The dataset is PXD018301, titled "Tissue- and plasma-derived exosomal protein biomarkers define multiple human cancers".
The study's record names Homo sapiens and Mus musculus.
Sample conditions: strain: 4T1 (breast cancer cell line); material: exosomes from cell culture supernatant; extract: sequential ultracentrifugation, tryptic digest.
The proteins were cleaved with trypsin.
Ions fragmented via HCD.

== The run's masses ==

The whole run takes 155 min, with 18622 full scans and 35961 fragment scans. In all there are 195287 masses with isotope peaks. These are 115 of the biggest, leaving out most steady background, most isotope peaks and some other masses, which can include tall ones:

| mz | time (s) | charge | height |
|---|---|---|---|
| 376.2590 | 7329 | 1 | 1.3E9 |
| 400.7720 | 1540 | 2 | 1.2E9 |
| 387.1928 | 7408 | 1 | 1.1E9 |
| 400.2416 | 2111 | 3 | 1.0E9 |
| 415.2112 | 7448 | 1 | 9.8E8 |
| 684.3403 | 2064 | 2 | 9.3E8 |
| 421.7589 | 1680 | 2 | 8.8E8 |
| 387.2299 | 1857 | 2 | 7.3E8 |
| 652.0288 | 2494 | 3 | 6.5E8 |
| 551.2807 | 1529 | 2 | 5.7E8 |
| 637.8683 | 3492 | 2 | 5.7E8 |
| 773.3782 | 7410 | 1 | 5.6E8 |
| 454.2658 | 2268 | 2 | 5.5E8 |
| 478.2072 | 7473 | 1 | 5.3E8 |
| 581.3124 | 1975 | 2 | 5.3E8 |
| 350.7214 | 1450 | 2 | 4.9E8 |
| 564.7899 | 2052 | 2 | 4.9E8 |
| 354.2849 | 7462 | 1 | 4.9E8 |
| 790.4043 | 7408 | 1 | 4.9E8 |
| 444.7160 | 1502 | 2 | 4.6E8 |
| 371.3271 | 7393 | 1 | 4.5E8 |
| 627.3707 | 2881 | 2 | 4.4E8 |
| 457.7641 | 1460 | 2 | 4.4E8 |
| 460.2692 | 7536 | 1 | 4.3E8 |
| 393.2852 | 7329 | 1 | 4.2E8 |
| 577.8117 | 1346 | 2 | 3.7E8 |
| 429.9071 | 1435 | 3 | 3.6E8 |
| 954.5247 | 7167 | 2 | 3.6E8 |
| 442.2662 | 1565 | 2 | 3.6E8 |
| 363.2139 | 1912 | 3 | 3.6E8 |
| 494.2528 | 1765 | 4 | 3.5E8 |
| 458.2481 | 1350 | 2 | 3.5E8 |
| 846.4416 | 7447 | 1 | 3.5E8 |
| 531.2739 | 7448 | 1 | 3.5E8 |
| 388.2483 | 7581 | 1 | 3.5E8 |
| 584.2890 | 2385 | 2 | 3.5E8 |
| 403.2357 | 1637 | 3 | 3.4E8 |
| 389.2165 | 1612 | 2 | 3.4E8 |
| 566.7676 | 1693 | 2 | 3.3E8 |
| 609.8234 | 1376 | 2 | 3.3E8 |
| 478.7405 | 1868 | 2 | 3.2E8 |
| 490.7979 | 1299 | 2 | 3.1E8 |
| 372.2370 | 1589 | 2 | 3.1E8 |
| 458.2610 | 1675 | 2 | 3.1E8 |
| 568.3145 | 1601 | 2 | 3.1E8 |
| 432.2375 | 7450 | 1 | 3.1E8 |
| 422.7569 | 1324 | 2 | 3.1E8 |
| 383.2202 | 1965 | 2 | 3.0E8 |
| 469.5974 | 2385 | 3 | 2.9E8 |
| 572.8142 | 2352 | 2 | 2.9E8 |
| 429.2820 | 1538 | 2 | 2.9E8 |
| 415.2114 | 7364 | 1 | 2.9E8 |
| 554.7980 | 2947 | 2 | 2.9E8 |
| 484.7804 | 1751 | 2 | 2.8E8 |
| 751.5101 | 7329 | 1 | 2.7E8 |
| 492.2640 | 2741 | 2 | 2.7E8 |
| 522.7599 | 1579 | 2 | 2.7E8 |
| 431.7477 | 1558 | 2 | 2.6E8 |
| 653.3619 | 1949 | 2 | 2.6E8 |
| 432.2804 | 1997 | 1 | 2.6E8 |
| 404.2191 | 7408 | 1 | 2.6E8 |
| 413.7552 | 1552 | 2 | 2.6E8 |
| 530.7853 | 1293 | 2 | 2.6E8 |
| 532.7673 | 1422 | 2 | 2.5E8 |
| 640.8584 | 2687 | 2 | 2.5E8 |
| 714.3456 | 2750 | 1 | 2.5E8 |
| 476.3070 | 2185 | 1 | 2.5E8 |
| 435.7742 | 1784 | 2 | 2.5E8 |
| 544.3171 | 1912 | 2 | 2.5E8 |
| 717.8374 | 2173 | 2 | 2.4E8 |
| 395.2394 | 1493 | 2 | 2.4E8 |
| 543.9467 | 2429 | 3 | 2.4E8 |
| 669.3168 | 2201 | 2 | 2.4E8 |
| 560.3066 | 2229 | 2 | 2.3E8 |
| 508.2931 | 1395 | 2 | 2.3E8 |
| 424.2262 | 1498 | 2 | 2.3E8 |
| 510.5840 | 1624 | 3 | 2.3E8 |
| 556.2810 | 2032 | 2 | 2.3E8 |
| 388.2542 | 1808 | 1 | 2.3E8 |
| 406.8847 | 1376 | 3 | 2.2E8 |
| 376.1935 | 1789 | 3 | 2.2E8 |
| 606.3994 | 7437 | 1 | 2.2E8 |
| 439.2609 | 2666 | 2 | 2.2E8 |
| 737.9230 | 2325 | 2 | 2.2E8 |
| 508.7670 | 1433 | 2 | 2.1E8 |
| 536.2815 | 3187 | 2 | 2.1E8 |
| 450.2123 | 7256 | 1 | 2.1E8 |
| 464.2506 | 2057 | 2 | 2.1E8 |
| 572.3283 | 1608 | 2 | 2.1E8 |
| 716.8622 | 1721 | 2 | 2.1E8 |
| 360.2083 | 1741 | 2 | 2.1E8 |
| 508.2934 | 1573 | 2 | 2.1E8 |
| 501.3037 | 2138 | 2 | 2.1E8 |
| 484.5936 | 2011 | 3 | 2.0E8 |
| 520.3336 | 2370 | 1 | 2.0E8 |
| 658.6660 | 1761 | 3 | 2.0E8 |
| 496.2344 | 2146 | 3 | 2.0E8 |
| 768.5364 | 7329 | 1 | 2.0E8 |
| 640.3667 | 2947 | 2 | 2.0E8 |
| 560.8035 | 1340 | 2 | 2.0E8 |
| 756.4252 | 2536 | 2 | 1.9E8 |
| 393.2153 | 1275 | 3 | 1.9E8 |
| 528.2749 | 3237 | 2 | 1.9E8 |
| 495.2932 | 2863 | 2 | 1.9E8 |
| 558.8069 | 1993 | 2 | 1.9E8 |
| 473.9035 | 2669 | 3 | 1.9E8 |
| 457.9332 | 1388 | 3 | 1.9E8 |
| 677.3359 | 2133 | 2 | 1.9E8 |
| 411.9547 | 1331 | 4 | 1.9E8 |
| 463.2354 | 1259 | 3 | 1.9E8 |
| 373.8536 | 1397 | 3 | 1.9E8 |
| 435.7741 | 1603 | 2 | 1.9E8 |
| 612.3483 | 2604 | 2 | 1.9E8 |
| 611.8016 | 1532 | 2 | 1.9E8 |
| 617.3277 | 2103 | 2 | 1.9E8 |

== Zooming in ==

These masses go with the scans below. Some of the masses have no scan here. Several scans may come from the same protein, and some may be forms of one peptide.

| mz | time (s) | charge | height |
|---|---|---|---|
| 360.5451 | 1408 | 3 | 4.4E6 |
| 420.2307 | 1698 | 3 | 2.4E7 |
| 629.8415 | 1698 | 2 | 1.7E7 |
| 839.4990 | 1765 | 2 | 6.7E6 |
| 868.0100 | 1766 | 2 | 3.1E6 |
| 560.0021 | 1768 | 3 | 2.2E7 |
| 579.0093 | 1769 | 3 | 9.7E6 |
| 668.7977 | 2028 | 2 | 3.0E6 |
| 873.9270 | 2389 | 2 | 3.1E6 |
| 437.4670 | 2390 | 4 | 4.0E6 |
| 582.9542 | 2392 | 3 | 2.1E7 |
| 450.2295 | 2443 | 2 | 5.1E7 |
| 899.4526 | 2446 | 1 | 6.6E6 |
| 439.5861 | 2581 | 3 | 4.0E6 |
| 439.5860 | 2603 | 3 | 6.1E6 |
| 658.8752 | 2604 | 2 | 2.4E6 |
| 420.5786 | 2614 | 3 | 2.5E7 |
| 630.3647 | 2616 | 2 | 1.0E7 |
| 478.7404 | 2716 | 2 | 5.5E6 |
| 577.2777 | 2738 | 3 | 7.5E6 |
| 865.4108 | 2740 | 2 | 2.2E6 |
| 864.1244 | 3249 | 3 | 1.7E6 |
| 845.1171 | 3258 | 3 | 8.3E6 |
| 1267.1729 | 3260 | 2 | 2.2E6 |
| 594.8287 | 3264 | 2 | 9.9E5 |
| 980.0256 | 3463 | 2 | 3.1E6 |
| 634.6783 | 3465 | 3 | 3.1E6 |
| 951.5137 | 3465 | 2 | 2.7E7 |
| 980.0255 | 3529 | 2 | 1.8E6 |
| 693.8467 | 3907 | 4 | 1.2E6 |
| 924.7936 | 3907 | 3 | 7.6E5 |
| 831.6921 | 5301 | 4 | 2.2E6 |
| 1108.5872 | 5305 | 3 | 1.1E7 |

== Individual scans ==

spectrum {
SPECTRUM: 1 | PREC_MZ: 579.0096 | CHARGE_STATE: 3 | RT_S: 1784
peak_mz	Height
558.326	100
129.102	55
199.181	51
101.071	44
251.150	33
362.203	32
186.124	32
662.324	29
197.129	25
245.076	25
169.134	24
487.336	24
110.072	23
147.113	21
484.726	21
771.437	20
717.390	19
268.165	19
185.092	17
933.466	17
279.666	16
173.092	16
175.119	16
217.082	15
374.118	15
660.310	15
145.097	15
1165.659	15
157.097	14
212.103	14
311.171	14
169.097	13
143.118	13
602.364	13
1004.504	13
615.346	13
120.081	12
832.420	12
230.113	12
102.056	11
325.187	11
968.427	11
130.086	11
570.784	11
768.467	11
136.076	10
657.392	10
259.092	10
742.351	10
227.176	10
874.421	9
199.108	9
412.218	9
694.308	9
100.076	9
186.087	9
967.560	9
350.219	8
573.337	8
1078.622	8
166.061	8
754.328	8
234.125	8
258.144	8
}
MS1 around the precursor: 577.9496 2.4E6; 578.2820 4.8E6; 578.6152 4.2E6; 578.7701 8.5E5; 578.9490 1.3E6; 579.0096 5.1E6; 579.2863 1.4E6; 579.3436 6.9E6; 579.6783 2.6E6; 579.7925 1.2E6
Sequence: [Carbamidomethyl]-ATLVKPTPVNVPVSQK
Est. probability: 0.70
Lower-ranked matches: none in contention
From: Programmed cell death 6-interacting protein (Pdcd6ip, Q9WU78), if the peptide is right
Annotation: a(1) = 101.071 | y(1)-H2O = 129.102 | y(1)-NH3 = 130.086 | y(1) = 147.113 | y(3)-NH3 2+ = 173.092 | b(2)-H2O = 212.103 | b(2) = 230.113 | y(2)-NH3 = 258.144 | y(5) 2+ = 279.666 | int. PVN = 311.171 | b(3)-H2O = 325.187 | y(3) = 362.203 | int. TPVN = 412.218 | y(5) = 558.326 | precursor-NH3 3+ = 573.337 | y(6) = 657.392 | b(7) = 768.467 | y(7) = 771.437 | y(9) = 967.560 | b(10) = 1078.622 | y(11) = 1165.659

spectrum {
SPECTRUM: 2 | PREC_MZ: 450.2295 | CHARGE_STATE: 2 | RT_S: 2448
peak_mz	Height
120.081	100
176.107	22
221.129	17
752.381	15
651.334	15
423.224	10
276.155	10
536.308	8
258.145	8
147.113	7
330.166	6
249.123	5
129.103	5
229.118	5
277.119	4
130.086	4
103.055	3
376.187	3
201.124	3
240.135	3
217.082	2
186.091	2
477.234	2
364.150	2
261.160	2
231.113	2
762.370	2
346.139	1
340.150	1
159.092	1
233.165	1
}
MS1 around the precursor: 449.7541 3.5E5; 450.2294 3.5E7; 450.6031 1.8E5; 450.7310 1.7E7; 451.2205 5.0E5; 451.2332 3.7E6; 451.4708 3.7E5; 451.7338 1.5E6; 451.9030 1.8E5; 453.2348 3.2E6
Sequence: FTDLFEK
Est. probability: 0.99
Lower-ranked matches: none in contention
From: Programmed cell death 6-interacting protein (Pdcd6ip, Q9WU78) (or a close relative)
Annotation: immonium F = 120.081 | y(1)-H2O = 129.103 | y(1)-NH3 = 130.086 | y(1) = 147.113 | int. DL-CO = 201.124 | int. TD = 217.082 | a(2) = 221.129 | int. DL = 229.118 | b(2)-H2O = 231.113 | int. LF-CO = 233.165 | b(2) = 249.123 | y(2)-H2O = 258.145 | int. LF = 261.160 | y(2) = 276.155 | int. FE = 277.119 | int. TDL = 330.166 | b(3)-H2O = 346.139 | b(3) = 364.150 | int. DLF = 376.187 | y(3) = 423.224 | b(4) = 477.234 | y(4) = 536.308 | y(5) = 651.334 | y(6) = 752.381

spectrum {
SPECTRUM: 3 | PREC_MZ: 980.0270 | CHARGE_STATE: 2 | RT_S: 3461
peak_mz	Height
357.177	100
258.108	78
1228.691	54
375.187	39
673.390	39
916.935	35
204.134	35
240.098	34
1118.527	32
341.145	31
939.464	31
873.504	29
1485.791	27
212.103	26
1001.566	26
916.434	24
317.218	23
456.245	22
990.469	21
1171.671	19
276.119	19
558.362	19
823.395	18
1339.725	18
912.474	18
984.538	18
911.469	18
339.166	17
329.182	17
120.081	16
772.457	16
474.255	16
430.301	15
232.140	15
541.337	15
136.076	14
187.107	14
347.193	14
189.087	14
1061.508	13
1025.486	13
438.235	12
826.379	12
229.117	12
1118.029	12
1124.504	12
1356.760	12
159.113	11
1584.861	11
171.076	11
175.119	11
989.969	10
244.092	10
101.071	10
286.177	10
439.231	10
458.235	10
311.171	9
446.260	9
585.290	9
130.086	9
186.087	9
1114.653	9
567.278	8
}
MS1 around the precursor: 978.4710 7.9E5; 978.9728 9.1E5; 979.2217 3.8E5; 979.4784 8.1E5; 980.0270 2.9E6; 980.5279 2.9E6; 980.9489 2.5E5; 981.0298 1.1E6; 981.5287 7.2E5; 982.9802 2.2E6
Sequence: no peptide assigned

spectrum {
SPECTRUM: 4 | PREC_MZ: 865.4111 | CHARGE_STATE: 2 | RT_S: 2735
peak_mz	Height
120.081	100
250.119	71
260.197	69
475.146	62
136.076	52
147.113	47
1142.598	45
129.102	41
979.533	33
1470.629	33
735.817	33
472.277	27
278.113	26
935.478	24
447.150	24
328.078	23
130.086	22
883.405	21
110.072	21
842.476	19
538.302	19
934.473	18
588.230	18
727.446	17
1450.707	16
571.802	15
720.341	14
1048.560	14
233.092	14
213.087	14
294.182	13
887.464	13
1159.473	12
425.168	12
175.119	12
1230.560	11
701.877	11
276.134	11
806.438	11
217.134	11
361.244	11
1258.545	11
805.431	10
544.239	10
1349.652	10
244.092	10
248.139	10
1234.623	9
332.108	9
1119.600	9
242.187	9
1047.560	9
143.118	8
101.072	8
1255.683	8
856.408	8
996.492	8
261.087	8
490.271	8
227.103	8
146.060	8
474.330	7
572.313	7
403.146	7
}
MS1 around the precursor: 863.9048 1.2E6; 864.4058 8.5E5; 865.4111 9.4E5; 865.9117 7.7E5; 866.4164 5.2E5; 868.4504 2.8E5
Sequence: DN[Ammonia-loss]DFIYHDRVPDLK
Est. probability: 0.70
Lower-ranked matches: none in contention
From: Programmed cell death 6-interacting protein (Pdcd6ip, Q9WU78), if the peptide is right
Annotation: immonium H = 110.072 | immonium F = 120.081 | y(1)-H2O = 129.102 | y(1)-NH3 = 130.086 | immonium Y = 136.076 | y(1) = 147.113 | int. PD = 213.087 | y(2)-H2O = 242.187 | y(2) = 260.197 | b(3) = 328.078 | a(4) = 447.150 | y(4) = 472.277 | b(4) = 475.146 | y(8) 2+ = 490.271 | y(9) 2+ = 571.802 | b(5) = 588.230 | y(11) 2+ = 701.877 | y(6) = 727.446 | b(12) 2+ = 735.817 | y(7) = 842.476 | precursor-H2O 2+ = 856.408 | y(8) = 979.533 | y(9) = 1142.598 | b(9) = 1159.473 | a(10) = 1230.560 | y(10) = 1255.683 | b(10) = 1258.545 | b(12) = 1470.629

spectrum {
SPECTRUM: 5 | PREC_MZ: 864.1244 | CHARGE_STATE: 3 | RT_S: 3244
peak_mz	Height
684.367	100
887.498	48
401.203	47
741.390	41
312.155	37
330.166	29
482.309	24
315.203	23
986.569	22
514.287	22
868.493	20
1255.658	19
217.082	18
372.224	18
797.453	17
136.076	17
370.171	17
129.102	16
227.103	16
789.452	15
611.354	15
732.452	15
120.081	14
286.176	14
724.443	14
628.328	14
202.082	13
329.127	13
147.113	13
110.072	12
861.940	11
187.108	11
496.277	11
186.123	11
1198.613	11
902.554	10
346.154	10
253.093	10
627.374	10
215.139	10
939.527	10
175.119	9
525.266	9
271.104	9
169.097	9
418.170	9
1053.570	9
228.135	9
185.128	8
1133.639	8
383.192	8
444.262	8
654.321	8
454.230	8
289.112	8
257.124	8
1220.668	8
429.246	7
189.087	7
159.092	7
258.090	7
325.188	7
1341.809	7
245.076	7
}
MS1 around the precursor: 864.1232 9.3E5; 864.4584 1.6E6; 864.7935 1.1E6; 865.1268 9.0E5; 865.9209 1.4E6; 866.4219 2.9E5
Sequence: DTIALLC[Carbamidomethyl]K[Carbamidomethyl]PEPELNAAIPSANPAK
Est. probability: 0.45
Lower-ranked matches: DTIALLC[Carbamidomethyl]KPE[Carbamidomethyl]PELNAAIPSANPAK (confidence 0.30)
From: Programmed cell death 6-interacting protein (Pdcd6ip, Q9WU78), if the peptide is right
Annotation, taking the likeliest candidate: y(1)-H2O = 129.102 | y(1) = 147.113 | int. PA = 169.097 | int. IA = 185.128 | a(2) = 189.087 | int. TI = 215.139 | b(2) = 217.082 | int. PE = 227.103 | int. LN = 228.135 | int. NAA = 257.124 | int. TIA = 286.176 | b(3)-H2O = 312.155 | y(3) = 315.203 | b(3) = 330.166 | int. C[Carbamidomethyl]K[Carbamidomethyl] = 346.154 | int. PSAN = 370.171 | b(4)-H2O = 383.192 | b(4) = 401.203 | y(4) = 429.246 | int. PELN = 454.230 | b(5)-H2O = 496.277 | b(5) = 514.287 | int. PELNA = 525.266 | b(6) = 627.374 | y(7) = 684.367 | y(8) = 797.453 | b(15) 2+ = 861.940 | y(9) = 868.493 | y(10) = 939.527 | y(11) = 1053.570 | b(10) = 1198.613

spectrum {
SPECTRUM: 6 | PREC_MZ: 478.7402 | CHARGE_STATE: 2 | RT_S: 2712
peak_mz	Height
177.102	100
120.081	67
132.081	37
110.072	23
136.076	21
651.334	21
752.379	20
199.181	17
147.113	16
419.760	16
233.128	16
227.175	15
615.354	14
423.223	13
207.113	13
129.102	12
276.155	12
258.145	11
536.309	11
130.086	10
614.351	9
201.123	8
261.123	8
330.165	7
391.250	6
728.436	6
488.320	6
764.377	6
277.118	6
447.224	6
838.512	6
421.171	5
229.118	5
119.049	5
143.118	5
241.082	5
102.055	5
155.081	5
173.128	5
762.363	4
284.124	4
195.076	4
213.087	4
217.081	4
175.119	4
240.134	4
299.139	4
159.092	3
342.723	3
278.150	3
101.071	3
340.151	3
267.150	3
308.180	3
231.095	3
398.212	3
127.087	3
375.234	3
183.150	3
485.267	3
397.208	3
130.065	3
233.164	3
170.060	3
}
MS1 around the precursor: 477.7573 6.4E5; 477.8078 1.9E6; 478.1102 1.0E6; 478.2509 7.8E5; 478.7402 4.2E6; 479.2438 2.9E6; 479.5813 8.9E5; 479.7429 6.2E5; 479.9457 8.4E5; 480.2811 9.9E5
Relative to scan 2, this peptide measures about 57.02 Da heavier. The peaks in common include that scan's y(1), y(2), y(3), y(4), y(5) and y(6). Shifted by that mass: scan 2's b(3) to 421.171.
Sequence: [Carbamidomethyl]-FTDLFEK
Est. probability: 0.90
Lower-ranked matches: none in contention
From: Programmed cell death 6-interacting protein (Pdcd6ip, Q9WU78) (or a close relative)
Annotation: immonium E = 102.055 | immonium F = 120.081 | y(1)-H2O = 129.102 | y(1)-NH3 = 130.086 | y(1) = 147.113 | a(1) = 177.102 | int. DL-CO = 201.123 | int. TD = 217.081 | int. DL = 229.118 | y(2)-H2O = 258.145 | y(2) = 276.155 | int. FE = 277.118 | a(2) = 278.150 | int. TDL = 330.165 | b(3) = 421.171 | y(3) = 423.223 | y(4) = 536.309 | y(5) = 651.334 | y(6) = 752.379

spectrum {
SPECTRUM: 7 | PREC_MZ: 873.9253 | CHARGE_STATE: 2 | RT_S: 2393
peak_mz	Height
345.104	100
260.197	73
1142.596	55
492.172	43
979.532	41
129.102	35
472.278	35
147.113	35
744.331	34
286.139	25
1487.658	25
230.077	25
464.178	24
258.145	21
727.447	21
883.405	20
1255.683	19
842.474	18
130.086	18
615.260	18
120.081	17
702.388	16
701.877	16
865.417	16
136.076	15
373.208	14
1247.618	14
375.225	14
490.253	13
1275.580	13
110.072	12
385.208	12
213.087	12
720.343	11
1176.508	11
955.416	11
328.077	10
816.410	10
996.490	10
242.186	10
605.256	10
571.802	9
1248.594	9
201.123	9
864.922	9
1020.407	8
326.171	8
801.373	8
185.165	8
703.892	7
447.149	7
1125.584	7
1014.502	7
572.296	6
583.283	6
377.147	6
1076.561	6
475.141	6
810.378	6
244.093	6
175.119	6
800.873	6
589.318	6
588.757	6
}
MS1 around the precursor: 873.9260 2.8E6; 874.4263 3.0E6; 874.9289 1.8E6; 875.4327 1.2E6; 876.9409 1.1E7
Sequence: DNDFIYHDRVPDLK
Est. probability: 0.99
Lower-ranked matches: none in contention
From: Programmed cell death 6-interacting protein (Pdcd6ip, Q9WU78)
Annotation: immonium H = 110.072 | immonium F = 120.081 | y(1)-H2O = 129.102 | y(1)-NH3 = 130.086 | immonium Y = 136.076 | y(1) = 147.113 | int. PD = 213.087 | b(2) = 230.077 | y(2)-H2O = 242.186 | y(2) = 260.197 | int. PDL = 326.171 | b(3)-NH3 = 328.077 | b(3) = 345.104 | y(3) = 375.225 | int. NDF = 377.147 | a(4) = 464.178 | y(4) = 472.278 | b(4) = 492.172 | y(9) 2+ = 571.802 | b(9) 2+ = 588.757 | b(5) = 605.256 | y(11) 2+ = 701.877 | y(6) = 727.447 | b(12) 2+ = 744.331 | b(13) 2+ = 800.873 | b(13) 2+ M+1 = 801.373 | y(13) 2+ = 816.410 | y(7) = 842.474 | precursor-H2O 2+ = 864.922 | precursor-NH3 2+ = 865.417 | y(8) = 979.532 | b(8) = 1020.407 | y(9) = 1142.596 | b(9) = 1176.508 | y(10) = 1255.683 | b(10) = 1275.580 | b(12) = 1487.658

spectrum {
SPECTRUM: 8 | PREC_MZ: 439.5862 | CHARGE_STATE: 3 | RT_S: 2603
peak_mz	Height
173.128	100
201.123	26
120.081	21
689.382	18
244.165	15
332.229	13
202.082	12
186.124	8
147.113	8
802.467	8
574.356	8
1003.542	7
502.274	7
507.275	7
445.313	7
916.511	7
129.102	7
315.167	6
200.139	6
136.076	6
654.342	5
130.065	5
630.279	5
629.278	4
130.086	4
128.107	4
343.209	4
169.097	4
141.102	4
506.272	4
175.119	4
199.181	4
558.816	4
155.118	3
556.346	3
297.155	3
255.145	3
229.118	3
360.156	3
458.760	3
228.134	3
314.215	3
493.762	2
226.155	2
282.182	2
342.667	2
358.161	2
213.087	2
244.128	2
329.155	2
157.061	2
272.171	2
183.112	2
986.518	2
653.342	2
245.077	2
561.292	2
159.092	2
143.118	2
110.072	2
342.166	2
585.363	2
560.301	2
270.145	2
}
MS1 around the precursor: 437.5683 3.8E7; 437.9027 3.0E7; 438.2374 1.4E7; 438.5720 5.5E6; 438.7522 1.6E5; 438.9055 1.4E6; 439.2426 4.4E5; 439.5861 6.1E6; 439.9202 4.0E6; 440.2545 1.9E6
Sequence: SLLSNLDEIK[Carbamidomethyl]K
Est. probability: 0.90
Lower-ranked matches: none in contention
From: Programmed cell death 6-interacting protein (Pdcd6ip, Q9WU78)
Annotation: y(1)-H2O = 129.102 | y(1)-NH3 = 130.086 | y(1) = 147.113 | a(2) = 173.128 | b(2)-H2O = 183.112 | int. NL-CO = 200.139 | b(2) = 201.123 | int. SN = 202.082 | int. NL = 228.134 | int. LD = 229.118 | int. DE = 245.077 | int. LSN-H2O = 297.155 | int. LSN = 315.167 | y(2) = 332.229 | int. LDE = 358.161 | y(3) = 445.313 | y(7) 2+ = 458.760 | y(8)-NH3 2+ = 493.762 | y(8) 2+ = 502.274 | y(4)-H2O = 556.346 | y(9) 2+ = 558.816 | y(4) = 574.356 | y(5) = 689.382 | y(6) = 802.467 | y(7) = 916.511 | y(8)-NH3 = 986.518 | y(8) = 1003.542

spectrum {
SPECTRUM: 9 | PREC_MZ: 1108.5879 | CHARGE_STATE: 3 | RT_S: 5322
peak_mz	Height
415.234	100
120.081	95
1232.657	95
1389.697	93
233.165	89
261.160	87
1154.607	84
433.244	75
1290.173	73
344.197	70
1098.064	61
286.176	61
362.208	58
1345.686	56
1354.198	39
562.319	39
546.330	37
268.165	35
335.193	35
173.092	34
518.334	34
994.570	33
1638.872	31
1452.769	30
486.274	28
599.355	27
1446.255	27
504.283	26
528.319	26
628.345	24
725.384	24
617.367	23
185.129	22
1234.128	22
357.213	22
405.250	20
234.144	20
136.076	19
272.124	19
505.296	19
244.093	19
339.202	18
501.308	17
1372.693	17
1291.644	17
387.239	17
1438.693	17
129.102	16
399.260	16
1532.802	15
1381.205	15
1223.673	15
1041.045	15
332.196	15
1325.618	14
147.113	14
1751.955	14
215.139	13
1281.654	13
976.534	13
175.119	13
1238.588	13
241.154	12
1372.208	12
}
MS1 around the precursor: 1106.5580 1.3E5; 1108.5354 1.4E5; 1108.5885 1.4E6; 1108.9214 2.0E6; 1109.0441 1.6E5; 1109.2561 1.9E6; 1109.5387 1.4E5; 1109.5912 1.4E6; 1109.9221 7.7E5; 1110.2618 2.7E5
Sequence: FLTALAQDGVINEEALSVTELDRIYGGLTSK
Est. probability: 0.99
Lower-ranked matches: none in contention
From: Programmed cell death 6-interacting protein (Pdcd6ip, Q9WU78)
Annotation: immonium F = 120.081 | y(1)-H2O = 129.102 | immonium Y = 136.076 | y(1) = 147.113 | int. TA = 173.092 | int. AL = 185.129 | int. LT = 215.139 | a(2) = 233.165 | y(2) = 234.144 | int. QD = 244.093 | b(2) = 261.160 | int. LTA-H2O = 268.165 | int. DGV = 272.124 | int. LTA = 286.176 | y(3) = 335.193 | b(3)-H2O = 344.197 | int. TALA = 357.213 | b(3) = 362.208 | int. LTAL = 399.260 | a(4) = 405.250 | b(4)-H2O = 415.234 | b(4) = 433.244 | y(5) = 505.296 | a(5) = 518.334 | b(5)-H2O = 528.319 | b(5) = 546.330 | y(6) = 562.319 | b(6)-H2O = 599.355 | b(6) = 617.367 | y(7) = 725.384 | y(9) = 994.570 | y(19) 2+ = 1041.045 | y(20) 2+ = 1098.064 | y(21) 2+ = 1154.607 | y(23) 2+ = 1232.657 | y(24)-NH3 2+ = 1281.654 | y(24) 2+ = 1290.173 | y(25)-NH3 2+ = 1345.686 | y(25) 2+ = 1354.198 | y(26)-NH3 2+ = 1381.205 | y(27) 2+ = 1446.255 | y(13) = 1452.769 | y(15) = 1638.872 | y(16) = 1751.955

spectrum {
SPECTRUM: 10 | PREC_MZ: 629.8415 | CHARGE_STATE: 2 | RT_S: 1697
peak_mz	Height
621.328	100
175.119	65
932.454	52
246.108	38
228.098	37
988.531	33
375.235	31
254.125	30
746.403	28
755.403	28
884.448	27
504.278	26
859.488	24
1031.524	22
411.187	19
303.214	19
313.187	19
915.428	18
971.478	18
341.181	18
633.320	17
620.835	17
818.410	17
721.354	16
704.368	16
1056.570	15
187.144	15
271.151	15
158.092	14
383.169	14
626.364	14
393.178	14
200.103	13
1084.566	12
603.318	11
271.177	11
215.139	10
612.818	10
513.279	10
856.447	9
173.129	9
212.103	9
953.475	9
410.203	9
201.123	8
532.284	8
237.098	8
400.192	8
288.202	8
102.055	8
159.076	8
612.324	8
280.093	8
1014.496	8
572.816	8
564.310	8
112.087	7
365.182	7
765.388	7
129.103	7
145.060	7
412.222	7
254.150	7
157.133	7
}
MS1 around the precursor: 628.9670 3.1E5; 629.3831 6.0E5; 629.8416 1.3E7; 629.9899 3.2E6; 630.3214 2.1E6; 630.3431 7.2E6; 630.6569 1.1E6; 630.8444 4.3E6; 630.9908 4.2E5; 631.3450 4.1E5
Sequence: NREILEESLR
Est. probability: 0.99
Lower-ranked matches: none in contention
From: Programmed cell death 6-interacting protein (Pdcd6ip, Q9WU78)
Annotation: immonium E = 102.055 | immonium R-NH3 = 112.087 | y(1)-NH3 = 158.092 | int. SL-CO = 173.129 | y(1) = 175.119 | int. SL = 201.123 | b(2)-NH3 = 254.125 | b(2) = 271.151 | y(2)-NH3 = 271.177 | y(2) = 288.202 | y(3) = 375.235 | b(3)-NH3 = 383.169 | b(3) = 400.192 | y(4) = 504.278 | b(4) = 513.279 | y(9)-NH3 2+ = 564.310 | y(9) 2+ = 572.816 | precursor-H2O 2+ = 620.835 | precursor-NH3 2+ = 621.328 | b(5) = 626.364 | y(5) = 633.320 | y(6) = 746.403 | b(6) = 755.403 | a(7) = 856.447 | y(7) = 859.488 | b(7) = 884.448 | b(8)-H2O = 953.475 | b(8) = 971.478 | y(8) = 988.531 | a(9) = 1056.570 | b(9) = 1084.566

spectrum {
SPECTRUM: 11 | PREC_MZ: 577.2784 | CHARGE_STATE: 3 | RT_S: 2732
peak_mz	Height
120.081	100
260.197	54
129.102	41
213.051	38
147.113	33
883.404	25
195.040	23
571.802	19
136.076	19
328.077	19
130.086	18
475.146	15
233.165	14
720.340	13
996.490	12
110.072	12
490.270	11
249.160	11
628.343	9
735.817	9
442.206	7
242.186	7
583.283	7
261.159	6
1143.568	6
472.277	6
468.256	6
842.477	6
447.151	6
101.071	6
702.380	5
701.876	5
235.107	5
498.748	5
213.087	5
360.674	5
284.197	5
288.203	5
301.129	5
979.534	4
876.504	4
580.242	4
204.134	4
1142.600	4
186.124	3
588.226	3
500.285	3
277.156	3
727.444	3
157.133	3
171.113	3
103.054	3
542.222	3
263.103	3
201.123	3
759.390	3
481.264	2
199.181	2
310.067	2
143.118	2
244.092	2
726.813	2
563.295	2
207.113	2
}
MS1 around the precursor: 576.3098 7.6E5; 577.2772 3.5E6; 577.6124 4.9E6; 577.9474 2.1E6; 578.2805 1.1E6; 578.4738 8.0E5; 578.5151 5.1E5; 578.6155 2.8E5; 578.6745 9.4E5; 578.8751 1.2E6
Against scan 7, the neutral mass is about 17.02 Da lighter. Shared peaks include scan 7's y(2), y(4), y(6), y(7), y(8), y(9), y(9) 2+ and y(11) 2+. Moved by the same mass, divided by the ion's charge: that scan's b(2) to 213.051, b(3) to 328.077, b(4) to 475.146, b(5) to 588.226, b(9) 2+ to 580.242.
Sequence: DN[Ammonia-loss]DFIYHDRVPDLK
Est. probability: 0.75
Lower-ranked matches: none in contention
From: Programmed cell death 6-interacting protein (Pdcd6ip, Q9WU78), if the peptide is right
Annotation: immonium H = 110.072 | immonium F = 120.081 | y(1)-H2O = 129.102 | y(1)-NH3 = 130.086 | immonium Y = 136.076 | y(1) = 147.113 | b(2)-H2O = 195.040 | b(2) = 213.051 | int. PD = 213.087 | int. FI-CO = 233.165 | int. DF-CO = 235.107 | y(2)-H2O = 242.186 | int. IY-CO = 249.160 | y(2) = 260.197 | int. FI = 261.159 | int. DF = 263.103 | int. IY = 277.156 | int. YH = 301.129 | b(3)-H2O = 310.067 | b(3) = 328.077 | a(4) = 447.151 | y(11) 3+ = 468.256 | y(4) = 472.277 | b(4) = 475.146 | y(8)-H2O 2+ = 481.264 | y(8) 2+ = 490.270 | y(9) 2+ = 571.802 | b(9) 2+ = 580.242 | b(5) = 588.226 | y(10) 2+ = 628.343 | y(11) 2+ = 701.876 | y(11) 2+ M+1 = 702.380 | b(12)-H2O 2+ = 726.813 | y(6) = 727.444 | b(12) 2+ = 735.817 | y(12) 2+ = 759.390 | y(7) = 842.477 | y(8) = 979.534 | y(9) = 1142.600

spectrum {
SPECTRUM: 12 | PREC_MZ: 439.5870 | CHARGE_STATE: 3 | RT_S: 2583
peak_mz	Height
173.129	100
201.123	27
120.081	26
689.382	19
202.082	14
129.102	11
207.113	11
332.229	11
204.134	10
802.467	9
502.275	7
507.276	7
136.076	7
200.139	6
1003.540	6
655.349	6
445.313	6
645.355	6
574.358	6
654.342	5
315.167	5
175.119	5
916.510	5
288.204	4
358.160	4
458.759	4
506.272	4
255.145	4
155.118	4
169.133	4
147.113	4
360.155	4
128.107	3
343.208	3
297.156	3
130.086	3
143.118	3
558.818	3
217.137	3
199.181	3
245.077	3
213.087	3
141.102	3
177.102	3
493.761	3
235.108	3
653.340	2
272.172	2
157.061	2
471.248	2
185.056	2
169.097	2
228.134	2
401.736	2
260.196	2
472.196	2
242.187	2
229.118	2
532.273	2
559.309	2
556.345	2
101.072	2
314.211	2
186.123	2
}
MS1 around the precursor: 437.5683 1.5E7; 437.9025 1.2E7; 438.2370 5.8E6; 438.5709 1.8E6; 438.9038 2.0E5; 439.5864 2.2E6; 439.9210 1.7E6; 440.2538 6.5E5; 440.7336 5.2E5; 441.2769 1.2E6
The same precursor as scan 8 and at about the same time. Shared peaks include scan 8's y(4), y(5), y(6), y(7), y(7) 2+, y(8), y(8) 2+ and y(9) 2+.
Sequence: SLLSNLDEIK[Carbamidomethyl]K
Est. probability: 0.75
Lower-ranked matches: none in contention
From: Programmed cell death 6-interacting protein (Pdcd6ip, Q9WU78), if the peptide is right
Annotation: y(1)-H2O = 129.102 | y(1)-NH3 = 130.086 | y(1) = 147.113 | a(2) = 173.129 | int. NL-CO = 200.139 | b(2) = 201.123 | int. SN = 202.082 | int. NL = 228.134 | int. LD = 229.118 | int. DE = 245.077 | int. LSN-H2O = 297.156 | b(3) = 314.211 | int. LSN = 315.167 | y(2) = 332.229 | int. LDE = 358.160 | y(6) 2+ = 401.736 | y(3) = 445.313 | y(7) 2+ = 458.759 | int. LDEI = 471.248 | y(8)-NH3 2+ = 493.761 | y(8) 2+ = 502.275 | y(4)-H2O = 556.345 | y(9) 2+ = 558.818 | y(4) = 574.358 | y(5) = 689.382 | y(6) = 802.467 | y(7) = 916.510 | y(8) = 1003.540

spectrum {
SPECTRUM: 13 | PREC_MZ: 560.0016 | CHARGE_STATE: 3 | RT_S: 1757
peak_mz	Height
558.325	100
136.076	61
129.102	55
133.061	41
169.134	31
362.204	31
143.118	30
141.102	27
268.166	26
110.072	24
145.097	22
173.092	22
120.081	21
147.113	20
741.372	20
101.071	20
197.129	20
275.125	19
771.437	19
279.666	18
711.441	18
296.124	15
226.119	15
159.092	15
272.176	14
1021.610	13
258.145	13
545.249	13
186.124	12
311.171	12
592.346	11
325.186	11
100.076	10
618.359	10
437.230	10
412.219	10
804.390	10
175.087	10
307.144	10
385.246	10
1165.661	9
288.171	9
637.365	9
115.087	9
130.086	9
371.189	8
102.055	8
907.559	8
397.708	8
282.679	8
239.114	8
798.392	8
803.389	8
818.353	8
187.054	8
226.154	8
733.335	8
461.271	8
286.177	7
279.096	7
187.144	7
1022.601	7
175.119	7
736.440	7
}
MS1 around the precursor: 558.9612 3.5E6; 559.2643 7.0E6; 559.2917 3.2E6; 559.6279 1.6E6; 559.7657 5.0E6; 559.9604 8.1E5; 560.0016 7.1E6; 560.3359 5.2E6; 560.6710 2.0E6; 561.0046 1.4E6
Sequence: ATLVKPTPVNVPVSQK
Est. probability: 0.99
Lower-ranked matches: none in contention
From: Programmed cell death 6-interacting protein (Pdcd6ip, Q9WU78)
Annotation: immonium Q = 101.071 | y(1)-H2O = 129.102 | y(1)-NH3 = 130.086 | a(2) = 145.097 | y(1) = 147.113 | b(2) = 173.092 | y(2)-NH3 = 258.145 | b(3)-H2O = 268.166 | y(5) 2+ = 279.666 | b(3) = 286.177 | int. PVN = 311.171 | y(3) = 362.204 | b(4) = 385.246 | int. TPVN = 412.219 | y(4) = 461.271 | y(5) = 558.325 | b(7) = 711.441 | y(7) = 771.437 | b(9) = 907.559 | b(10) = 1021.610 | y(11) = 1165.661

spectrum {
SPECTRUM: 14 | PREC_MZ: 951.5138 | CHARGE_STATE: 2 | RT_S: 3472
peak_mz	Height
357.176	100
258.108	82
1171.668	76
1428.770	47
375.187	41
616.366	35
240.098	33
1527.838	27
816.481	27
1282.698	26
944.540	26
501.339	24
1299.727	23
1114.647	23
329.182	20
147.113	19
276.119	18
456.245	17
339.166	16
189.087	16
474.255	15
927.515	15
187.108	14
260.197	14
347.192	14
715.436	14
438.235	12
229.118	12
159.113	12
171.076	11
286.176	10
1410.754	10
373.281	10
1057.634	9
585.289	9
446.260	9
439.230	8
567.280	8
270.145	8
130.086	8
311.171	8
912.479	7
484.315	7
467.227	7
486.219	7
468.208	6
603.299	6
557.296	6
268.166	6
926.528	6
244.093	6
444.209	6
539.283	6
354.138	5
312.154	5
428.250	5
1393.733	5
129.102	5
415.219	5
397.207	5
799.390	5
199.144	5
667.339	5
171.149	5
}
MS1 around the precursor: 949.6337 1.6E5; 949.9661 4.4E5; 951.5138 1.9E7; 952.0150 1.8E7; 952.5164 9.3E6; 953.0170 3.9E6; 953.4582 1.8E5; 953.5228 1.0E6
Sequence: STSVVEQGGIQTVDQLIK
Est. probability: 0.99
Lower-ranked matches: none in contention
From: Programmed cell death 6-interacting protein (Pdcd6ip, Q9WU78)
Annotation: y(1)-H2O = 129.102 | y(1)-NH3 = 130.086 | y(1) = 147.113 | int. SV-CO = 159.113 | b(2)-H2O = 171.076 | int. VV-CO = 171.149 | int. SV = 187.108 | b(2) = 189.087 | int. VV = 199.144 | int. VE = 229.118 | int. DQ = 244.093 | b(3)-H2O = 258.108 | y(2) = 260.197 | int. SVV-H2O = 268.166 | b(3) = 276.119 | int. SVV = 286.176 | int. QTV-H2O = 311.171 | int. QTV = 329.182 | a(4) = 347.192 | b(4)-H2O = 357.176 | y(3) = 373.281 | b(4) = 375.187 | int. SVVE = 415.219 | int. QTVD = 444.209 | a(5) = 446.260 | b(5)-H2O = 456.245 | b(5) = 474.255 | y(4)-NH3 = 484.315 | y(4) = 501.339 | b(6)-H2O = 585.289 | b(6) = 603.299 | y(5) = 616.366 | y(6) = 715.436 | y(7) = 816.481 | y(8)-H2O = 926.528 | y(8)-NH3 = 927.515 | y(8) = 944.540 | y(9) = 1057.634 | y(10) = 1114.647 | y(11) = 1171.668 | y(12)-NH3 = 1282.698 | y(12) = 1299.727 | y(13)-H2O = 1410.754 | y(13) = 1428.770 | y(14) = 1527.838

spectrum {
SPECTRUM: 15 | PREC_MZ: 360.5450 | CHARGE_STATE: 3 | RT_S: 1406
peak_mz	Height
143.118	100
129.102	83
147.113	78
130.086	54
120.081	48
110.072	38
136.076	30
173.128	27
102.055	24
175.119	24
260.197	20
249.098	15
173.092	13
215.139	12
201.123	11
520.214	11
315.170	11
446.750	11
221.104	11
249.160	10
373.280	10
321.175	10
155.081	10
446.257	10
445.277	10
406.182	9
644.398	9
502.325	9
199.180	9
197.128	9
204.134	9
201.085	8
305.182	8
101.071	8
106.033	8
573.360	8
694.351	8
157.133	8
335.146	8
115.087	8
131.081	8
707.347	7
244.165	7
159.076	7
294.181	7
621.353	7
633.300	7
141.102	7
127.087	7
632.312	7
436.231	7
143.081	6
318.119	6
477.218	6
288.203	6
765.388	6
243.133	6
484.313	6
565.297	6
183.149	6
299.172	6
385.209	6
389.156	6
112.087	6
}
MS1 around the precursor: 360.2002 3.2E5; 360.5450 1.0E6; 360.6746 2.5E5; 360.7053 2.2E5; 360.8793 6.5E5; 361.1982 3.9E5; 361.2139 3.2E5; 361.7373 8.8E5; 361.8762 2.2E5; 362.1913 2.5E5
Sequence: [Carbamidomethyl]-LQHAAELIK
Est. probability: 0.60
Lower-ranked matches: LQH[Carbamidomethyl]AAELIK (confidence 0.10)
From: Programmed cell death 6-interacting protein (Pdcd6ip, Q9WU78), if the peptide is right
Annotation, taking the likeliest candidate: immonium Q = 101.071 | immonium E = 102.055 | immonium H = 110.072 | y(1)-H2O = 129.102 | y(1)-NH3 = 130.086 | a(1) = 143.118 | y(1) = 147.113 | y(2) = 260.197 | b(2) = 299.172 | y(3) = 373.280 | int. AAEL = 385.209 | b(3) = 436.231 | y(8)-H2O 2+ = 446.257 | y(8)-NH3 2+ = 446.750 | y(4)-H2O = 484.313 | y(4) = 502.325 | y(5) = 573.360 | y(6) = 644.398 | b(6) = 707.347

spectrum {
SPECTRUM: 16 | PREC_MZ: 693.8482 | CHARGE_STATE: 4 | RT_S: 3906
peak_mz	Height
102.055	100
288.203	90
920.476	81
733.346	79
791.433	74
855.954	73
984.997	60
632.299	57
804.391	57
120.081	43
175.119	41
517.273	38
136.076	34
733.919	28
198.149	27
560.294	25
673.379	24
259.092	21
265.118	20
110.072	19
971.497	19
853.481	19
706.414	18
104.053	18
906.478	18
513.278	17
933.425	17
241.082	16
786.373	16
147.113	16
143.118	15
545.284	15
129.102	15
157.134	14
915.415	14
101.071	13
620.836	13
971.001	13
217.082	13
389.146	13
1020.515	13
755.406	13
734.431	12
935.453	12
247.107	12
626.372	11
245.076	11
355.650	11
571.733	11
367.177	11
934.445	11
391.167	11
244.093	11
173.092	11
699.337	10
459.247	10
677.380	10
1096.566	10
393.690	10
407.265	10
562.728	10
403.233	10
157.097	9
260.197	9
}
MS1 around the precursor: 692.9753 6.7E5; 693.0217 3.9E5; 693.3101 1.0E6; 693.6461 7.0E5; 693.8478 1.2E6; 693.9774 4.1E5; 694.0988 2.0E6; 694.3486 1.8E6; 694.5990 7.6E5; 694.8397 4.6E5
Relative to scan 10, this peptide measures about 1513.70 Da heavier. The peaks in common include scan 10's b(4), b(6), y(1) and y(2).
Sequence: NREILEESLRLLDEEEATDNDLR
Est. probability: 0.99
Lower-ranked matches: none in contention
From: Programmed cell death 6-interacting protein (Pdcd6ip, Q9WU78)
Annotation: immonium E = 102.055 | int. AT = 173.092 | y(1) = 175.119 | int. ES = 217.082 | int. EE-H2O = 241.082 | int. DE = 245.076 | int. EE = 259.092 | y(2) = 288.203 | y(6) 2+ = 367.177 | y(7)-H2O 2+ = 393.690 | y(3) = 403.233 | b(4) = 513.278 | y(4) = 517.273 | b(10) 2+ = 620.836 | y(5) = 632.299 | b(11) 2+ = 677.380 | y(6) = 733.346 | b(12) 2+ = 733.919 | b(6) = 755.406 | y(7)-H2O = 786.373 | b(13) 2+ = 791.433 | y(7) = 804.391 | b(14) 2+ = 855.954 | y(8)-H2O = 915.415 | b(15) 2+ = 920.476 | y(8) = 933.425 | b(16) 2+ = 984.997 | b(17) 2+ = 1020.515
Probably co-isolated: PSQMEHAMETMMLTFHR, charge 3, m/z 692.98; its peaks: y(3) = 459.247 | y(4) = 560.294 | y(5) = 673.379 | y(7) = 935.453

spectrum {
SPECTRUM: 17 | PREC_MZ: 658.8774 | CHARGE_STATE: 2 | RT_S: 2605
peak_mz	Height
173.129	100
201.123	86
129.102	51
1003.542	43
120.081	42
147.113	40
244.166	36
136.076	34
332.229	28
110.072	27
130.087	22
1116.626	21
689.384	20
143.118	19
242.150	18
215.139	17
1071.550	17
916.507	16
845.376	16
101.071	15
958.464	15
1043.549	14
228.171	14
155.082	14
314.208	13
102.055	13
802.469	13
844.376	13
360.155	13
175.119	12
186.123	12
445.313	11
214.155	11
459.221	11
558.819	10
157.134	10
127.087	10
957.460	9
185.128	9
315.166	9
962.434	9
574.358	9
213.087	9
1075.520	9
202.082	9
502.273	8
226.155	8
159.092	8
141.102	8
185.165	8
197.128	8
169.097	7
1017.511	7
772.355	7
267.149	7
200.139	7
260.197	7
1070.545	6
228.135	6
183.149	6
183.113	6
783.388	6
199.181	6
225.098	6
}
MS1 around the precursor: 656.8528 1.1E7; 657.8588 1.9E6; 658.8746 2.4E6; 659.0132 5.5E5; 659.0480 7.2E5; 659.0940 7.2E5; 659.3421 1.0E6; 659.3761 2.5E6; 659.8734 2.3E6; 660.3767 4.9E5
Same neutral mass as scan 8, at another charge and at about the same time. Shared peaks include that scan's y(3), y(4), y(5), y(6), y(7), y(8), y(8) 2+ and y(9) 2+.
Sequence: SLLSNLDEIK[Carbamidomethyl]K
Est. probability: 0.90
Lower-ranked matches: none in contention
From: Programmed cell death 6-interacting protein (Pdcd6ip, Q9WU78)
Annotation: immonium E = 102.055 | y(1)-H2O = 129.102 | y(1)-NH3 = 130.087 | y(1) = 147.113 | a(2) = 173.129 | b(2)-H2O = 183.113 | int. NL-CO = 200.139 | b(2) = 201.123 | int. SN = 202.082 | int. NL = 228.135 | b(3) = 314.208 | int. LSN = 315.166 | y(2) = 332.229 | y(3) = 445.313 | y(8) 2+ = 502.273 | y(9) 2+ = 558.819 | y(4) = 574.358 | y(5) = 689.384 | y(6) = 802.469 | y(7) = 916.507 | y(8) = 1003.542 | y(9) = 1116.626

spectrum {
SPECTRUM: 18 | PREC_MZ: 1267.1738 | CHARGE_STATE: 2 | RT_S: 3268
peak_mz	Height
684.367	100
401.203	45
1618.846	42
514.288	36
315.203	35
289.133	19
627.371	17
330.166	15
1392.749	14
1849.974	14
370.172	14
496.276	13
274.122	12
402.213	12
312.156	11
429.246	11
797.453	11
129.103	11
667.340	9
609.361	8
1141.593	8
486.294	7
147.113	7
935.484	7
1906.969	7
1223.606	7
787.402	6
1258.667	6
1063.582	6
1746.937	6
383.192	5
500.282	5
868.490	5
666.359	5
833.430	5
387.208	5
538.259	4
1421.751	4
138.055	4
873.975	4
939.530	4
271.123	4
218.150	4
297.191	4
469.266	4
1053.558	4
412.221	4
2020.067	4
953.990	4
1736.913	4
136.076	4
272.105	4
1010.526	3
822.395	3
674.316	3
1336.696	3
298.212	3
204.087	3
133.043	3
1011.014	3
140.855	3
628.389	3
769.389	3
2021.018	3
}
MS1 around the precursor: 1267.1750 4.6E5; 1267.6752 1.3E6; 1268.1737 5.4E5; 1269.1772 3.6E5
Sequence: DTIALLC[Carbamidomethyl]KPEPELNAAIPSANPAK
Est. probability: 0.99
Lower-ranked matches: none in contention
From: Programmed cell death 6-interacting protein (Pdcd6ip, Q9WU78)
Annotation: y(1)-H2O = 129.103 | immonium C(cam) = 133.043 | y(1) = 147.113 | y(2) = 218.150 | int. LC[Carbamidomethyl] = 274.122 | int. C[Carbamidomethyl]K = 289.133 | y(3)-H2O = 297.191 | int. IAL = 298.212 | b(3)-H2O = 312.156 | y(3) = 315.203 | b(3) = 330.166 | int. PSAN = 370.172 | b(4)-H2O = 383.192 | int. LLC[Carbamidomethyl] = 387.208 | b(4) = 401.203 | y(4)-NH3 = 412.221 | y(4) = 429.246 | a(5) = 486.294 | b(5)-H2O = 496.276 | y(5) = 500.282 | b(5) = 514.288 | int. PSANPA = 538.259 | b(6)-H2O = 609.361 | b(6) = 627.371 | y(7)-H2O = 666.359 | y(7)-NH3 = 667.340 | y(7) = 684.367 | b(7)-H2O = 769.389 | b(7) = 787.402 | y(8) = 797.453 | b(15) 2+ = 833.430 | y(9) = 868.490 | y(17) 2+ = 873.975 | y(10) = 939.530 | y(18) 2+ = 953.990 | y(19) 2+ = 1010.526 | b(10) = 1141.593 | precursor-NH3 2+ = 1258.667 | y(14) = 1392.749 | y(16) = 1618.846 | y(17) = 1746.937 | b(17) = 1849.974 | y(18) = 1906.969 | y(19) = 2020.067

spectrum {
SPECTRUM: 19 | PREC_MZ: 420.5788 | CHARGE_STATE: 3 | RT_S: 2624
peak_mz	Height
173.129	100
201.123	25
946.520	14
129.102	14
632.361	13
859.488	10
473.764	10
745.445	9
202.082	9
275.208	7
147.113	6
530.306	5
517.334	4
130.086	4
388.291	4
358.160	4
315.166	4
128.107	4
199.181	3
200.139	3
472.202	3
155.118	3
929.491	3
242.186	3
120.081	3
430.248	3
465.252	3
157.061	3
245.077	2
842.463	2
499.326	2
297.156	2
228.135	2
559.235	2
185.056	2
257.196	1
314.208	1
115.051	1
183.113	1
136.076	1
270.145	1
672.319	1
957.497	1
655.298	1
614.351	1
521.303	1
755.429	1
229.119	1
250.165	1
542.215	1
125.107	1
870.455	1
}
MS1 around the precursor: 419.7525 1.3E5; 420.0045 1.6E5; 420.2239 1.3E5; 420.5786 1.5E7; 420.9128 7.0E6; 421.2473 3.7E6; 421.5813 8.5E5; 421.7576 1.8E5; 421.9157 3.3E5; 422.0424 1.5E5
Against scan 8, this peptide measures about 57.02 Da lighter. The peaks in common include that scan's b(2) and y(1). Shifted by that mass: scan 8's y(2) to 275.208, y(3) to 388.291, y(4) to 517.334, y(5) to 632.361, y(6) to 745.445.
Sequence: SLLSNLDEIKK
Est. probability: 0.99
Lower-ranked matches: none in contention
From: Programmed cell death 6-interacting protein (Pdcd6ip, Q9WU78)
Annotation: y(1)-H2O = 129.102 | y(1)-NH3 = 130.086 | y(1) = 147.113 | a(2) = 173.129 | b(2)-H2O = 183.113 | int. NL-CO = 200.139 | b(2) = 201.123 | int. SN = 202.082 | int. NL = 228.135 | int. LD = 229.119 | int. IK = 242.186 | int. DE = 245.077 | y(4)-H2O 2+ = 250.165 | y(2)-H2O = 257.196 | y(2) = 275.208 | int. LSN-H2O = 297.156 | b(3) = 314.208 | int. LSN = 315.166 | int. LDE = 358.160 | y(3) = 388.291 | y(7) 2+ = 430.248 | y(8)-NH3 2+ = 465.252 | int. NLDE = 472.202 | y(8) 2+ = 473.764 | y(4)-H2O = 499.326 | y(4) = 517.334 | y(9)-H2O 2+ = 521.303 | y(9) 2+ = 530.306 | y(5)-H2O = 614.351 | y(5) = 632.361 | y(6) = 745.445 | y(7)-NH3 = 842.463 | y(7) = 859.488 | y(8)-NH3 = 929.491 | y(8) = 946.520

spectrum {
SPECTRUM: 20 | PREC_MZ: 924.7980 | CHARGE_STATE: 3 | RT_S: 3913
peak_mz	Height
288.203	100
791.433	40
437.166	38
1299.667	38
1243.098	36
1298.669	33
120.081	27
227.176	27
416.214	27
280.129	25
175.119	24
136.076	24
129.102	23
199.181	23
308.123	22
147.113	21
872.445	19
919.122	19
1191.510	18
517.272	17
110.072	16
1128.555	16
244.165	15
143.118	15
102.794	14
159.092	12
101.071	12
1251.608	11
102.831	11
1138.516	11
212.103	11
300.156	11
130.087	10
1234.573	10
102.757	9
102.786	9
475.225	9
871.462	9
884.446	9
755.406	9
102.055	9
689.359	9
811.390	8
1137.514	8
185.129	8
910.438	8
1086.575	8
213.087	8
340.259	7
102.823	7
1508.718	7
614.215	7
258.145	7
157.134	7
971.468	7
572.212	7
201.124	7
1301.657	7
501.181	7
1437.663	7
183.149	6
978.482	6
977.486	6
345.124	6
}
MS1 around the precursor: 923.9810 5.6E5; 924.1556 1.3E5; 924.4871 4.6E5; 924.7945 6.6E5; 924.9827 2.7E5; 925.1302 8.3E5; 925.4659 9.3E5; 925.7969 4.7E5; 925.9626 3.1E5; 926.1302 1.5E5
Same neutral mass as scan 16, in a different charge state and at about the same time. Recurring here: that scan's b(6), b(13) 2+, y(1), y(2) and y(4).
Sequence: NREILEESLRLLDEEEATDNDLR
Est. probability: 0.90
Lower-ranked matches: none in contention
From: Programmed cell death 6-interacting protein (Pdcd6ip, Q9WU78)
Annotation: immonium E = 102.055 | y(1) = 175.119 | y(2) = 288.203 | y(4) = 517.272 | b(6) = 755.406 | b(13) 2+ = 791.433 | b(7) = 884.446 | precursor-NH3 3+ = 919.122 | b(19) 2+ = 1128.555 | y(10) = 1191.510 | b(21)-NH3 2+ = 1234.573 | b(21) 2+ = 1243.098 | y(21) 2+ = 1251.608

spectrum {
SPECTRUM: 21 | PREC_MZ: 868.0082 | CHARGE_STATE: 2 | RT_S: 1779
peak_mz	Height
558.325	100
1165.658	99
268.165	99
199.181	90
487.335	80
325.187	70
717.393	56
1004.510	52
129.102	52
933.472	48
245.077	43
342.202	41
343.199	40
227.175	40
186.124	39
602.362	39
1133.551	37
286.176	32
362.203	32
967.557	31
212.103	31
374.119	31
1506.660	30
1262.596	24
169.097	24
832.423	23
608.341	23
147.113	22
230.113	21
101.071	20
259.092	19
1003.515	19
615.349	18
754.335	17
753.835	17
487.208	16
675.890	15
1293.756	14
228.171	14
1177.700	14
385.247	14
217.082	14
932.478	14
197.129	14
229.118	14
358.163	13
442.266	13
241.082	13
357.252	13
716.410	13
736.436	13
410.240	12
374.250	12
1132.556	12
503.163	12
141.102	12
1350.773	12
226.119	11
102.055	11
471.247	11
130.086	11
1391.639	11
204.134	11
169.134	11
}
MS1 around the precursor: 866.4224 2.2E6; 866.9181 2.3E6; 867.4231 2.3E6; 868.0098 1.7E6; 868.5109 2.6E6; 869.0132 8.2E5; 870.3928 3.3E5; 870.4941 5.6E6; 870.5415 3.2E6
Relative to scan 13, this peptide measures about 57.02 Da heavier. The peaks in common include scan 13's y(1), y(3), y(5) and y(11). Moved by the same mass: scan 13's b(2) to 230.113, b(3) to 343.199, b(4) to 442.266.
Sequence: [Carbamidomethyl]-ATLVKPTPVNVPVSQK
Est. probability: 0.60
Lower-ranked matches: none in contention
From: Programmed cell death 6-interacting protein (Pdcd6ip, Q9WU78), if the peptide is right
Annotation: a(1) = 101.071 | y(1)-H2O = 129.102 | y(1)-NH3 = 130.086 | y(1) = 147.113 | b(2)-H2O = 212.103 | b(2) = 230.113 | b(3)-H2O = 325.187 | b(3) = 343.199 | y(3) = 362.203 | int. PVNV = 410.240 | b(4) = 442.266 | y(5) = 558.325 | int. PTPVNV = 608.341 | y(9) = 967.557 | y(11) = 1165.658 | b(11) = 1177.700 | y(12) = 1293.756

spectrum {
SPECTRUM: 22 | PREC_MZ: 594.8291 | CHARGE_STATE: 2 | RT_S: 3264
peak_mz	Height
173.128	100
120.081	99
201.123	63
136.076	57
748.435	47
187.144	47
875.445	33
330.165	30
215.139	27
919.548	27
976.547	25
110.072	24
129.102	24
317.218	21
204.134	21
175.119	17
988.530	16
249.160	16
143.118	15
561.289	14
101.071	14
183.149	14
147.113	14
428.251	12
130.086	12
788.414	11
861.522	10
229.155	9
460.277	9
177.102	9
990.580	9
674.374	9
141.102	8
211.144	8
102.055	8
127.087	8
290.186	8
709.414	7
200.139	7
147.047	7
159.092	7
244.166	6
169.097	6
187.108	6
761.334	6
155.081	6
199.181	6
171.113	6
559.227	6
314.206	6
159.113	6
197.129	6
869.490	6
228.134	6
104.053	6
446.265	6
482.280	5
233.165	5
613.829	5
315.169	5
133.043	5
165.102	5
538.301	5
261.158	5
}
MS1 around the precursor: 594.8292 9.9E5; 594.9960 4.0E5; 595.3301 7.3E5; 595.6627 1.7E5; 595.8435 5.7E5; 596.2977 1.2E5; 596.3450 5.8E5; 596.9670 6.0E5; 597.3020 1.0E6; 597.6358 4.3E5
Sequence: SLLSNLDE[Carbamidomethyl]IK
Est. probability: 0.30
Lower-ranked matches: SLLSNLDEIK[Carbamidomethyl] (confidence 0.15)
From: Programmed cell death 6-interacting protein (Pdcd6ip, Q9WU78), if the peptide is right
Annotation, taking the likeliest candidate: y(1)-H2O = 129.102 | y(1)-NH3 = 130.086 | y(1) = 147.113 | a(2) = 173.128 | b(2) = 201.123 | b(3) = 314.206 | int. LSN = 315.169 | y(3)-H2O = 428.251 | y(3) = 446.265 | y(4) = 561.289 | y(5) = 674.374 | y(6) = 788.414 | y(7) = 875.445 | y(8) = 988.530

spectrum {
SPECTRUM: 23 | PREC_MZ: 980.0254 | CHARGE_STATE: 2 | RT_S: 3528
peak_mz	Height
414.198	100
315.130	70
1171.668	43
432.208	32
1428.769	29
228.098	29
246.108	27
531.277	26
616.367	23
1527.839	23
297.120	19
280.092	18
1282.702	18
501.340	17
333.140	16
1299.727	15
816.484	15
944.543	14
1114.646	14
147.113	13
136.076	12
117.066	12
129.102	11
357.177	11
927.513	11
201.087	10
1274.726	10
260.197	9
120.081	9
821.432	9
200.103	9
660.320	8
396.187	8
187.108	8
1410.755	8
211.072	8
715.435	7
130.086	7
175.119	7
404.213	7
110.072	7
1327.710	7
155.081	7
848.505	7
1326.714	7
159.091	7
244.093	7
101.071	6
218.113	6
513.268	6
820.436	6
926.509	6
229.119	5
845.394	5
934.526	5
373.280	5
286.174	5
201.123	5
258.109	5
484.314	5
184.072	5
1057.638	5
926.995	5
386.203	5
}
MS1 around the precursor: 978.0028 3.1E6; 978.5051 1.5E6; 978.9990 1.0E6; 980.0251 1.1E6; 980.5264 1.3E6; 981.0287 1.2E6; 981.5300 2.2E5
Against scan 14, the neutral mass is about 57.02 Da heavier. Shared peaks include scan 14's y(6), y(7), y(8), y(10), y(11), y(12), y(13) and y(14). Shifted by that mass: scan 14's b(2) to 246.108, b(3) to 333.140, b(4) to 432.208, b(5) to 531.277, b(6) to 660.320.
Sequence: [Carbamidomethyl]-STSVVEQGGIQTVDQLIK
Est. probability: 0.70
Lower-ranked matches: none in contention
From: Programmed cell death 6-interacting protein (Pdcd6ip, Q9WU78), if the peptide is right
Annotation: immonium Q = 101.071 | a(1) = 117.066 | y(1)-H2O = 129.102 | y(1)-NH3 = 130.086 | y(1) = 147.113 | int. SV = 187.108 | int. TV = 201.123 | a(2) = 218.113 | b(2)-H2O = 228.098 | int. VE = 229.119 | int. DQ = 244.093 | b(2) = 246.108 | int. EQ = 258.109 | y(2) = 260.197 | int. SVV = 286.174 | b(3)-H2O = 315.130 | b(3) = 333.140 | int. VEQ = 357.177 | y(3) = 373.280 | a(4) = 404.213 | b(4)-H2O = 414.198 | b(4) = 432.208 | y(4)-NH3 = 484.314 | y(4) = 501.340 | b(5)-H2O = 513.268 | b(5) = 531.277 | y(5) = 616.367 | b(6) = 660.320 | y(6) = 715.435 | y(7) = 816.484 | b(8) = 845.394 | y(8)-NH3 = 927.513 | y(8) = 944.543 | y(10) = 1114.646 | y(11) = 1171.668 | y(12)-NH3 = 1282.702 | y(12) = 1299.727 | y(13)-H2O = 1410.755 | y(13) = 1428.769 | y(14) = 1527.839

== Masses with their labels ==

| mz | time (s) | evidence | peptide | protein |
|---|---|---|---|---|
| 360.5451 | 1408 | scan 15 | [Carbamidomethyl]-LQHAAELIK (uncertain) | Pdcd6ip, if the peptide is right |
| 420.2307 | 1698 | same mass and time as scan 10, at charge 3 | NREILEESLR | Pdcd6ip |
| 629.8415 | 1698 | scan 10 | NREILEESLR | Pdcd6ip |
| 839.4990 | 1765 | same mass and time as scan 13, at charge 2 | ATLVKPTPVNVPVSQK | Pdcd6ip |
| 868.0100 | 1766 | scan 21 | [Carbamidomethyl]-ATLVKPTPVNVPVSQK (uncertain) | Pdcd6ip, if the peptide is right |
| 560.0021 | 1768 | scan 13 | ATLVKPTPVNVPVSQK | Pdcd6ip |
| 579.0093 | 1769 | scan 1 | [Carbamidomethyl]-ATLVKPTPVNVPVSQK (uncertain) | Pdcd6ip, if the peptide is right |
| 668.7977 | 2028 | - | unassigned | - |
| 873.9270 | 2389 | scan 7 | DNDFIYHDRVPDLK | Pdcd6ip |
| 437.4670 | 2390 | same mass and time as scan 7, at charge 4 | DNDFIYHDRVPDLK | Pdcd6ip |
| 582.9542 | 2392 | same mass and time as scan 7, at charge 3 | DNDFIYHDRVPDLK | Pdcd6ip |
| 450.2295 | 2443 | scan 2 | FTDLFEK | Pdcd6ip (or a close relative) |
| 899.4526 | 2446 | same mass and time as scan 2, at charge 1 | FTDLFEK | Pdcd6ip (or a close relative) |
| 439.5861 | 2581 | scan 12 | SLLSNLDEIK[Carbamidomethyl]K (uncertain) | Pdcd6ip, if the peptide is right |
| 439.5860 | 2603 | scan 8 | SLLSNLDEIK[Carbamidomethyl]K | Pdcd6ip |
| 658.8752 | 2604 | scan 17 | SLLSNLDEIK[Carbamidomethyl]K | Pdcd6ip |
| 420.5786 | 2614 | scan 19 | SLLSNLDEIKK | Pdcd6ip |
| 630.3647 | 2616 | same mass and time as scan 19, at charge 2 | SLLSNLDEIKK | Pdcd6ip |
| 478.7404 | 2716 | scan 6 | [Carbamidomethyl]-FTDLFEK | Pdcd6ip (or a close relative) |
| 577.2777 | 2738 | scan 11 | DN[Ammonia-loss]DFIYHDRVPDLK (uncertain) | Pdcd6ip, if the peptide is right |
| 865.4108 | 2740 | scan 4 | DN[Ammonia-loss]DFIYHDRVPDLK (uncertain) | Pdcd6ip, if the peptide is right |
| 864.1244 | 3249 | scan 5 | DTIALLC[Carbamidomethyl]K[Carbamidomethyl]PEPELNAAIPSANPAK (only a guess) | Pdcd6ip, if the peptide is right |
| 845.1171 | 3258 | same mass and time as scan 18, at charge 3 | DTIALLC[Carbamidomethyl]KPEPELNAAIPSANPAK | Pdcd6ip |
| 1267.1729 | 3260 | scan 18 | DTIALLC[Carbamidomethyl]KPEPELNAAIPSANPAK | Pdcd6ip |
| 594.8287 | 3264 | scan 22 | SLLSNLDE[Carbamidomethyl]IK (only a guess) | Pdcd6ip, if the peptide is right |
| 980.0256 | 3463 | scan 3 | unassigned | - |
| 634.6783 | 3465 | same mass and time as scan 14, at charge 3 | STSVVEQGGIQTVDQLIK | Pdcd6ip |
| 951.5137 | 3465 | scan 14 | STSVVEQGGIQTVDQLIK | Pdcd6ip |
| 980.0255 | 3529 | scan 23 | [Carbamidomethyl]-STSVVEQGGIQTVDQLIK (uncertain) | Pdcd6ip, if the peptide is right |
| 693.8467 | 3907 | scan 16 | NREILEESLRLLDEEEATDNDLR | Pdcd6ip |
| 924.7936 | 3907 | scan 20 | NREILEESLRLLDEEEATDNDLR | Pdcd6ip |
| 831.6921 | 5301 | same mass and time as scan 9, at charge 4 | FLTALAQDGVINEEALSVTELDRIYGGLTSK | Pdcd6ip |
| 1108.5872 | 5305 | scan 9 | FLTALAQDGVINEEALSVTELDRIYGGLTSK | Pdcd6ip |

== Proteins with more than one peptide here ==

- Scans 2, 6, 7, 8, 9, 10, 13, 14, 16, 17, 18, 19 and 20: 9 peptides of Programmed cell death 6-interacting protein (Pdcd6ip, Q9WU78). These scans cover residues 314-327, 335-357, 421-438, 447-469, 518-541, 554-564 and 584-614 of its 869 residues. 1 of the peptides could also come from a close relative. Scans 1, 4, 5, 11, 12, 15, 21, 22 and 23 may belong here too.